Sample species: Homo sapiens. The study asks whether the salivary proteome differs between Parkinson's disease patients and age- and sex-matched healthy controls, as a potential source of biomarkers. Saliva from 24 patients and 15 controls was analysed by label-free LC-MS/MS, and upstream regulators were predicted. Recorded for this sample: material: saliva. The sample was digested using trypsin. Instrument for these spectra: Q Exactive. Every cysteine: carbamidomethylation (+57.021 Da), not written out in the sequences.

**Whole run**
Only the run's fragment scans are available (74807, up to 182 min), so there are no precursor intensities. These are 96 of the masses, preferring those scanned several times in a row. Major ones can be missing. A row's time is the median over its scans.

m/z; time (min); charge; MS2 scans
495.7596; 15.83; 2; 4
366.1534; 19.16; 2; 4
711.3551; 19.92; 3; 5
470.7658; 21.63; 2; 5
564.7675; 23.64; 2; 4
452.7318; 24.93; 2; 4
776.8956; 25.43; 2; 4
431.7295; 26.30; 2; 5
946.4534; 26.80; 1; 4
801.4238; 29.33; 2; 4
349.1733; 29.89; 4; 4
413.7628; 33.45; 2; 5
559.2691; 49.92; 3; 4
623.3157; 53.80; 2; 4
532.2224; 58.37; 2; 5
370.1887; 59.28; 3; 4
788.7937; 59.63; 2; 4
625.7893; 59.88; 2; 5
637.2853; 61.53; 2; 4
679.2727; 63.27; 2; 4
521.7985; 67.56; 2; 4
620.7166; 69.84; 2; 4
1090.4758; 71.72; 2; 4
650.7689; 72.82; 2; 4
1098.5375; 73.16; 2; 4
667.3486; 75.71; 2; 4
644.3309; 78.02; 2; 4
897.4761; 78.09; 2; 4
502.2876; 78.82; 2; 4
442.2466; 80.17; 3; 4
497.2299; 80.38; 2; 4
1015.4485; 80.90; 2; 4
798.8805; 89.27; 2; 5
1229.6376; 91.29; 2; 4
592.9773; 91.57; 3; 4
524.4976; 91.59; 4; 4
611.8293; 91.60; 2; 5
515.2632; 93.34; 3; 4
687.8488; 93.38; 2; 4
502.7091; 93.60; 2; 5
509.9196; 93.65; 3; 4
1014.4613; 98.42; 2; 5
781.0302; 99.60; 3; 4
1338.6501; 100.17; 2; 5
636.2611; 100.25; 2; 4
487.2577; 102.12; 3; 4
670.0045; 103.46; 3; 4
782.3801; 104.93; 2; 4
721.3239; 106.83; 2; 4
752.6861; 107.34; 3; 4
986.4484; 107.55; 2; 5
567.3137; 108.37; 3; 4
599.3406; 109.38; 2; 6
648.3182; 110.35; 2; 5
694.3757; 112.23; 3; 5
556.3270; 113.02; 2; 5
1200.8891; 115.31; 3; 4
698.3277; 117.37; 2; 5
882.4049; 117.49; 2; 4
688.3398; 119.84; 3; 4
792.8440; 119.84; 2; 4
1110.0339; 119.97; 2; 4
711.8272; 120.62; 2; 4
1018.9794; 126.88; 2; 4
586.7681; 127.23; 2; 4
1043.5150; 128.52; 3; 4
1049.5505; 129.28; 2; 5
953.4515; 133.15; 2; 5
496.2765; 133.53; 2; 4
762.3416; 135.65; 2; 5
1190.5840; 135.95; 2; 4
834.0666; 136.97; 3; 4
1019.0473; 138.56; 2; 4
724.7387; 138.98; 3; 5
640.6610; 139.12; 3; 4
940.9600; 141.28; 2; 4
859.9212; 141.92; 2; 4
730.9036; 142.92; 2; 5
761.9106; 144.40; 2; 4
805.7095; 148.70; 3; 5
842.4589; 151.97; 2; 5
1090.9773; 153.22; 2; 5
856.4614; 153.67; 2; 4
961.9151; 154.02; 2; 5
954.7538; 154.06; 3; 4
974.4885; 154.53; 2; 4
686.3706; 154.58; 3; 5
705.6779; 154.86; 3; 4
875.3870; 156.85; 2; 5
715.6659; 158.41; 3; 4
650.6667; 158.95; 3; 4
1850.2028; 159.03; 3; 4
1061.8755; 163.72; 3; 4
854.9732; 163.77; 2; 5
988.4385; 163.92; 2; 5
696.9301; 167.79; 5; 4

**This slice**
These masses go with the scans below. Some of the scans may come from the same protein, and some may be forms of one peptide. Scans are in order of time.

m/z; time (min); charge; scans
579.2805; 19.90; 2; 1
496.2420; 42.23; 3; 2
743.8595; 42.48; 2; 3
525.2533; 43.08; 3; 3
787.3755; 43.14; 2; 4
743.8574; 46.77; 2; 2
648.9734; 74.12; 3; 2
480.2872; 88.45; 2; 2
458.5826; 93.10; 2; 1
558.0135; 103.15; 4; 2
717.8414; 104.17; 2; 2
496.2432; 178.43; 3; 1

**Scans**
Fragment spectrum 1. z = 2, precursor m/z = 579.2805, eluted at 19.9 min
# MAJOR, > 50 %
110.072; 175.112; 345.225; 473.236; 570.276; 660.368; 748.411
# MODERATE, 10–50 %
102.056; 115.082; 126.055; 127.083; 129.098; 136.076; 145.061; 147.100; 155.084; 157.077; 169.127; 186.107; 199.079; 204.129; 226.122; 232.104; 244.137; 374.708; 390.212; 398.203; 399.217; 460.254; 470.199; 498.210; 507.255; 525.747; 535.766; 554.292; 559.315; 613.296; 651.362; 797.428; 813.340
Best hit: SGSEHTVDGIR - 99%
From: Carbonic anhydrase 6 (CA6, P23280)
Ions assigned: 345.225 -> y3 | 460.254 -> y4 | 559.315 -> y5 | 660.368 -> y6 | 797.428 -> y7 | 399.217 -> y7^2 | 507.255 -> y9^2 | 535.766 -> y10^2 | 145.061 -> b2 | 813.340 -> b8 | 390.212 -> y7-H2O^2 | 570.276 -> precursor-H2O^2 | 102.056 -> Imm-E | 110.072 -> Imm-H

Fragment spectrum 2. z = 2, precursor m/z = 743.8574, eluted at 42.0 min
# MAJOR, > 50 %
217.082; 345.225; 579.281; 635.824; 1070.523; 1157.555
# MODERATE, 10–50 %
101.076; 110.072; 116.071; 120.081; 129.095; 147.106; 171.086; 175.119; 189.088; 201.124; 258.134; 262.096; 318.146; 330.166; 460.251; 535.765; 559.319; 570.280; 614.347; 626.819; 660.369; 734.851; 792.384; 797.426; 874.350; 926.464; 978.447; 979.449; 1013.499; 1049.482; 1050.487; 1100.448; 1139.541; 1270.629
Compared with scan 1, this peptide measures about 329.15 Da heavier. Recurring here: scan 1's y3, y4, y5, y6, y7 and y10^2.
Best hit: SEISGSEHTVDGIR - 99%
From: Carbonic anhydrase 6 (CA6, P23280)
Ions assigned: 175.119 -> y1 | 345.225 -> y3 | 460.251 -> y4 | 559.319 -> y5 | 660.369 -> y6 | 797.426 -> y7 | 926.464 -> y8 | 1013.499 -> y9 | 1070.523 -> y10 | 535.765 -> y10^2 | 1157.555 -> y11 | 579.281 -> y11^2 | 1270.629 -> y12 | 635.824 -> y12^2 | 217.082 -> b2 | 330.166 -> b3 | 1139.541 -> y11-H2O | 570.280 -> y11-H2O^2 | 626.819 -> y12-H2O^2 | 189.088 -> a2 | 734.851 -> precursor-H2O^2 | 201.124 -> internal IS | 110.072 -> Imm-H

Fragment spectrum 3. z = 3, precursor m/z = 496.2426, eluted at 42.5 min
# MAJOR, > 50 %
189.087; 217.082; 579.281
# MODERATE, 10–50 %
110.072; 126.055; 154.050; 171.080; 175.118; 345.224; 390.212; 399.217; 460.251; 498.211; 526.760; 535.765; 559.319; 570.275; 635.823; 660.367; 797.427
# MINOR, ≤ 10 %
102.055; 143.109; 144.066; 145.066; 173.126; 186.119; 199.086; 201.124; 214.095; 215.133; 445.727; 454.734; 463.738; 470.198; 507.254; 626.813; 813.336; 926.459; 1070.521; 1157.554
The same neutral mass as scan 2, in a different charge state. Recurring here: that scan's y5, y6, y7, y10, y10^2, y11, y11^2 and y12^2.
Best hit: SEISGSEHTVDGIR - 99%
From: Carbonic anhydrase 6 (CA6, P23280)
Ions assigned: 175.118 -> y1 | 345.224 -> y3 | 460.251 -> y4 | 559.319 -> y5 | 660.367 -> y6 | 797.427 -> y7 | 399.217 -> y7^2 | 463.738 -> y8^2 | 507.254 -> y9^2 | 1070.521 -> y10 | 535.765 -> y10^2 | 1157.554 -> y11 | 579.281 -> y11^2 | 635.823 -> y12^2 | 217.082 -> b2 | 390.212 -> y7-H2O^2 | 454.734 -> y8-H2O^2 | 526.760 -> y10-H2O^2 | 570.275 -> y11-H2O^2 | 626.813 -> y12-H2O^2 | 189.087 -> a2 | 201.124 -> internal IS | 102.055 -> Imm-E | 110.072 -> Imm-H

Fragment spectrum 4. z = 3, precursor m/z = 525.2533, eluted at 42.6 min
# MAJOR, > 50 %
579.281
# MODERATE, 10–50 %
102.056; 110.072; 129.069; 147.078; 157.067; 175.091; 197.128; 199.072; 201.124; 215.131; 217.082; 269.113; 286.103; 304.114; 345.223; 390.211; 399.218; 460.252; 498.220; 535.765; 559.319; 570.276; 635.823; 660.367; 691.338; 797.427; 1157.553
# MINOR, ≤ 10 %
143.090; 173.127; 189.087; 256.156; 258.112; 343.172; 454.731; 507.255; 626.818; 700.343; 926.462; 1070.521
Against scan 3, the neutral mass is about 87.03 Da heavier. Recurring here: scan 3's y7, y7^2, y9^2, y10, y10^2, y11, y11^2 and y12^2. Shifted by that mass: that scan's b2 to 304.114 (b3 here).
Best hit: SSEISGSEHTVDGIR - 99%
From: Carbonic anhydrase 6 (CA6, P23280)
Ions assigned: 345.223 -> y3 | 460.252 -> y4 | 559.319 -> y5 | 660.367 -> y6 | 797.427 -> y7 | 399.218 -> y7^2 | 926.462 -> y8 | 507.255 -> y9^2 | 1070.521 -> y10 | 535.765 -> y10^2 | 1157.553 -> y11 | 579.281 -> y11^2 | 635.823 -> y12^2 | 700.343 -> y13^2 | 304.114 -> b3 | 390.211 -> y7-H2O^2 | 454.731 -> y8-H2O^2 | 570.276 -> y11-H2O^2 | 626.818 -> y12-H2O^2 | 691.338 -> y13-H2O^2 | 286.103 -> b3-H2O | 147.078 -> a2 | 173.127 -> internal IS-CO | 189.087 -> internal SE-CO | 199.072 -> internal SE-H2O | 201.124 -> internal IS | 217.082 -> internal SE | 102.056 -> Imm-E | 110.072 -> Imm-H

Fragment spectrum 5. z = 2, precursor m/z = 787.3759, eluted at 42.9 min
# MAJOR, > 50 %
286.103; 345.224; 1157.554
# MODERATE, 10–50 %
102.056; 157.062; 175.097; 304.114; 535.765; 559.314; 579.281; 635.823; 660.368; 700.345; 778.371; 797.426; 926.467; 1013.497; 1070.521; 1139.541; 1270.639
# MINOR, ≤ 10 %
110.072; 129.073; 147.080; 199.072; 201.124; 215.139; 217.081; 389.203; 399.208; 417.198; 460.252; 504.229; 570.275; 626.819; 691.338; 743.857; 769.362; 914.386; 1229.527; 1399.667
The same neutral mass as scan 4, in a different charge state and at about the same time. Recurring here: scan 4's y7, y8, y10, y10^2, y11, y11^2, y12^2 and y13^2.
Best hit: SSEISGSEHTVDGIR - 99%
From: Carbonic anhydrase 6 (CA6, P23280)
Ions assigned: 345.224 -> y3 | 460.252 -> y4 | 559.314 -> y5 | 660.368 -> y6 | 797.426 -> y7 | 926.467 -> y8 | 1013.497 -> y9 | 1070.521 -> y10 | 535.765 -> y10^2 | 1157.554 -> y11 | 579.281 -> y11^2 | 1270.639 -> y12 | 635.823 -> y12^2 | 700.345 -> y13^2 | 743.857 -> y14^2 | 304.114 -> b3 | 417.198 -> b4 | 504.229 -> b5 | 914.386 -> b9 | 1229.527 -> b12 | 1139.541 -> y11-H2O | 570.275 -> y11-H2O^2 | 626.819 -> y12-H2O^2 | 691.338 -> y13-H2O^2 | 157.062 -> b2-H2O | 286.103 -> b3-H2O | 389.203 -> a4 | 778.371 -> precursor-H2O^2 | 199.072 -> internal SE-H2O | 201.124 -> internal IS | 217.081 -> internal SE | 102.056 -> Imm-E | 110.072 -> Imm-H

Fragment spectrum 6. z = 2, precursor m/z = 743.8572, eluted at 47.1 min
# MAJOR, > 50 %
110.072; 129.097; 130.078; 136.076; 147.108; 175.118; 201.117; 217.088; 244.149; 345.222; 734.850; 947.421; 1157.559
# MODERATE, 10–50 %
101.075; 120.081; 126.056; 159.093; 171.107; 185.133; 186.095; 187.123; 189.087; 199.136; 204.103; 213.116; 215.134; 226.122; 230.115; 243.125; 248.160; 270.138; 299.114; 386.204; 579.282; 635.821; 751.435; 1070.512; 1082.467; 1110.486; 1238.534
Same precursor as scan 2, but 5 min later. Recurring here: scan 2's y1, y3, y10, y11, y11^2 and y12^2.
Best hit: SEISGSEHTVDGIR - 70%
From: Carbonic anhydrase 6 (CA6, P23280), if the peptide is right
Ions assigned: 175.118 -> y1 | 345.222 -> y3 | 1070.512 -> y10 | 1157.559 -> y11 | 579.282 -> y11^2 | 635.821 -> y12^2 | 189.087 -> a2 | 734.850 -> precursor-H2O^2 | 110.072 -> Imm-H

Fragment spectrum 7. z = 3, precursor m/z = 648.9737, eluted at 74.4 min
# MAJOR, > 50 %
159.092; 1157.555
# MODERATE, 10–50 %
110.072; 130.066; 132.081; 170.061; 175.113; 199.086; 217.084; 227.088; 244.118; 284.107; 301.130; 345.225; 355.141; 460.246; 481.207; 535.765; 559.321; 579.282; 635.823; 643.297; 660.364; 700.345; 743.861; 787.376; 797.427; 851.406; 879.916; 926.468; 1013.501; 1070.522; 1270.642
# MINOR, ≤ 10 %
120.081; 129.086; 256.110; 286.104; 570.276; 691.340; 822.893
Against scan 4, this peptide measures about 371.16 Da heavier. The peaks in common include that scan's y7, y8, y10, y10^2, y11, y11^2, y12^2 and y13^2.
Best hit: WGGASSEISGSEHTVDGIR - 99%
From: Carbonic anhydrase 6 (CA6, P23280)
Ions assigned: 345.225 -> y3 | 460.246 -> y4 | 559.321 -> y5 | 660.364 -> y6 | 797.427 -> y7 | 926.468 -> y8 | 1013.501 -> y9 | 1070.522 -> y10 | 535.765 -> y10^2 | 1157.555 -> y11 | 579.282 -> y11^2 | 1270.642 -> y12 | 635.823 -> y12^2 | 700.345 -> y13^2 | 743.861 -> y14^2 | 787.376 -> y15^2 | 822.893 -> y16^2 | 851.406 -> y17^2 | 879.916 -> y18^2 | 301.130 -> b3 | 570.276 -> y11-H2O^2 | 691.340 -> y13-H2O^2 | 643.297 -> precursor-NH3^3 | 217.084 -> internal SE | 110.072 -> Imm-H | 159.092 -> Imm-W

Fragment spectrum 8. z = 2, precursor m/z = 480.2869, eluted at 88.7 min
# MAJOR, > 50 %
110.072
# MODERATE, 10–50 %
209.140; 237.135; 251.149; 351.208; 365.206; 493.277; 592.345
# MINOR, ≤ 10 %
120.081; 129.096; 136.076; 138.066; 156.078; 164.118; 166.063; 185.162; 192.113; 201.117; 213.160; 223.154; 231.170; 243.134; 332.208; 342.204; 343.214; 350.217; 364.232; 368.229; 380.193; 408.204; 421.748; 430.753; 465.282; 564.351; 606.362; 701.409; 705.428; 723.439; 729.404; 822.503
Best hit: HVIEIHIV - 99%
From: Carbonic anhydrase 6 (CA6, P23280)
Ions assigned: 231.170 -> y2 | 368.229 -> y3 | 723.439 -> y6 | 822.503 -> y7 | 237.135 -> b2 | 350.217 -> b3 | 592.345 -> b5 | 729.404 -> b6 | 365.206 -> b6^2 | 421.748 -> b7^2 | 213.160 -> y2-H2O | 705.428 -> y6-H2O | 332.208 -> b3-H2O | 209.140 -> a2 | 564.351 -> a5 | 701.409 -> a6 | 223.154 -> internal IH-CO | 243.134 -> internal IE | 251.149 -> internal IH | 342.204 -> internal VIE | 364.232 -> internal IHI | 380.193 -> internal EIH | 493.277 -> internal IEIH | 110.072 -> Imm-H

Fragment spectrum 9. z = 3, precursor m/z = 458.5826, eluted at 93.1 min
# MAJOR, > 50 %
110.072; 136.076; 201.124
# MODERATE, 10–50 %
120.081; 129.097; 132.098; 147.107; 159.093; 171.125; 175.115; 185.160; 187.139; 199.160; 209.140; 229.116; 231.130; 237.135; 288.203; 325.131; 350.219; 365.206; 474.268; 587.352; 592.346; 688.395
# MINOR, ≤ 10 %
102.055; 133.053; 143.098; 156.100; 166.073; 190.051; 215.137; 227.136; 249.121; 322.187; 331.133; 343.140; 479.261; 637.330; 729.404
Compared with scan 8, this peptide measures about 414.17 Da heavier. Shared peaks include that scan's b2, b3, b5, b6 and b6^2.
Best hit: HVIEIHIVHYN - 55%
From: Carbonic anhydrase 6 (CA6, P23280), if the peptide is right
Ions assigned: 237.135 -> b2 | 350.219 -> b3 | 479.261 -> b4 | 592.346 -> b5 | 729.404 -> b6 | 365.206 -> b6^2 | 231.130 -> b4-H2O^2 | 209.140 -> a2 | 102.055 -> Imm-E | 110.072 -> Imm-H | 136.076 -> Imm-Y

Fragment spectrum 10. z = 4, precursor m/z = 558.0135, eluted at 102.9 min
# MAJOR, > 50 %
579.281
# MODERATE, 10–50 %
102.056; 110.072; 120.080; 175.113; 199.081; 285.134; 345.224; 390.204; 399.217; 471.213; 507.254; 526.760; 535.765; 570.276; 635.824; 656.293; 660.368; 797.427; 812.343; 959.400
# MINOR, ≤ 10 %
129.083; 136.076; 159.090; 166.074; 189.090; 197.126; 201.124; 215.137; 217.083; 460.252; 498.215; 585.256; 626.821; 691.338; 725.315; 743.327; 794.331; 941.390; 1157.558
Compared with scan 7, the neutral mass is about 284.13 Da heavier. The peaks in common include scan 7's y3, y4, y6, y7, y10^2, y11, y11^2 and y12^2. Moved by the same mass: that scan's b3 to 585.256 (b5 here).
Best hit: FHWGGASSEISGSEHTVDGIR - 99%
From: Carbonic anhydrase 6 (CA6, P23280)
Ions assigned: 345.224 -> y3 | 460.252 -> y4 | 660.368 -> y6 | 797.427 -> y7 | 399.217 -> y7^2 | 507.254 -> y9^2 | 535.765 -> y10^2 | 1157.558 -> y11 | 579.281 -> y11^2 | 635.824 -> y12^2 | 285.134 -> b2 | 471.213 -> b3 | 585.256 -> b5 | 656.293 -> b6 | 743.327 -> b7 | 959.400 -> b9 | 526.760 -> y10-H2O^2 | 570.276 -> y11-H2O^2 | 626.821 -> y12-H2O^2 | 691.338 -> y13-H2O^2 | 725.315 -> b7-H2O | 812.343 -> b8-H2O | 941.390 -> b9-H2O | 201.124 -> internal IS | 217.083 -> internal SE | 102.056 -> Imm-E | 110.072 -> Imm-H | 120.080 -> Imm-F | 159.090 -> Imm-W

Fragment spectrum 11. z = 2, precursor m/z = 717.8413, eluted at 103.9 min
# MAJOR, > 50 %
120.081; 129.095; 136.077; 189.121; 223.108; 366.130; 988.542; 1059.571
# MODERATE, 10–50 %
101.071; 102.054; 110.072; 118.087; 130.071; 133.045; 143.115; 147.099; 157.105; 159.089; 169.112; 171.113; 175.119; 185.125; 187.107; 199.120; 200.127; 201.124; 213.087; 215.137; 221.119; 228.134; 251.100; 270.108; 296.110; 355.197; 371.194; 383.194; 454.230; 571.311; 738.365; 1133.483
Best hit: SYDIAQDAPDGLAV - 85%
From: Carbonic anhydrase 6 (CA6, P23280)
Ions assigned: 118.087 -> y1 | 189.121 -> y2 | 571.311 -> y6 | 251.100 -> b2 | 366.130 -> b3 | 1133.483 -> b11 | 171.113 -> y2-H2O | 223.108 -> a2 | 270.108 -> internal PDG | 383.194 -> internal PDGL | 454.230 -> internal PDGLA | 101.071 -> Imm-Q | 136.077 -> Imm-Y

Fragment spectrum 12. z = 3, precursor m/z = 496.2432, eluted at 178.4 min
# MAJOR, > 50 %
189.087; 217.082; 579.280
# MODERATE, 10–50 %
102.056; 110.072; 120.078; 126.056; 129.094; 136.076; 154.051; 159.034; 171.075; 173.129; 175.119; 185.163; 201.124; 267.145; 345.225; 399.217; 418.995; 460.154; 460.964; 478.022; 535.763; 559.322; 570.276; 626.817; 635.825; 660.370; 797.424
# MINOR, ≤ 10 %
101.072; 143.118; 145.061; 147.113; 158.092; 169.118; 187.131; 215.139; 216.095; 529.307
Same precursor as scan 3, but 136 min later. Recurring here: scan 3's y3, y5, y6, y7, y7^2, y10^2, y11^2 and y12^2.
Best hit: SEISGSEHTVDGIR - 99%
From: Carbonic anhydrase 6 (CA6, P23280)
Ions assigned: 175.119 -> y1 | 345.225 -> y3 | 559.322 -> y5 | 660.370 -> y6 | 797.424 -> y7 | 399.217 -> y7^2 | 535.763 -> y10^2 | 579.280 -> y11^2 | 635.825 -> y12^2 | 217.082 -> b2 | 158.092 -> y1-NH3 | 570.276 -> y11-H2O^2 | 626.817 -> y12-H2O^2 | 189.087 -> a2 | 145.061 -> internal SG | 173.129 -> internal IS-CO | 201.124 -> internal IS | 102.056 -> Imm-E | 110.072 -> Imm-H

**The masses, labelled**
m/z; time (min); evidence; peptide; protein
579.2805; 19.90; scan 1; SGSEHTVDGIR; CA6
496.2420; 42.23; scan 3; SEISGSEHTVDGIR; CA6
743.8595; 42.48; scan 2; SEISGSEHTVDGIR; CA6
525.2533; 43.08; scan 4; SSEISGSEHTVDGIR; CA6
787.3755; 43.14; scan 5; SSEISGSEHTVDGIR; CA6
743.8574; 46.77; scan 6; SEISGSEHTVDGIR (uncertain); CA6, if the peptide is right
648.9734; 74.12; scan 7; WGGASSEISGSEHTVDGIR; CA6
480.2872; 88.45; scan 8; HVIEIHIV; CA6
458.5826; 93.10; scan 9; HVIEIHIVHYN (uncertain); CA6, if the peptide is right
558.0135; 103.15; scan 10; FHWGGASSEISGSEHTVDGIR; CA6
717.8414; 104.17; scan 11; SYDIAQDAPDGLAV; CA6
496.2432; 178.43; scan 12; SEISGSEHTVDGIR; CA6

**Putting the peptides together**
- Scans 1, 2, 3, 4, 5, 7, 8, 10, 11 and 12: 7 peptides of Carbonic anhydrase 6 (CA6, P23280). These scans cover residues 112-140 and 148-161 of its 308 residues. Scans 6 and 9 may belong here too.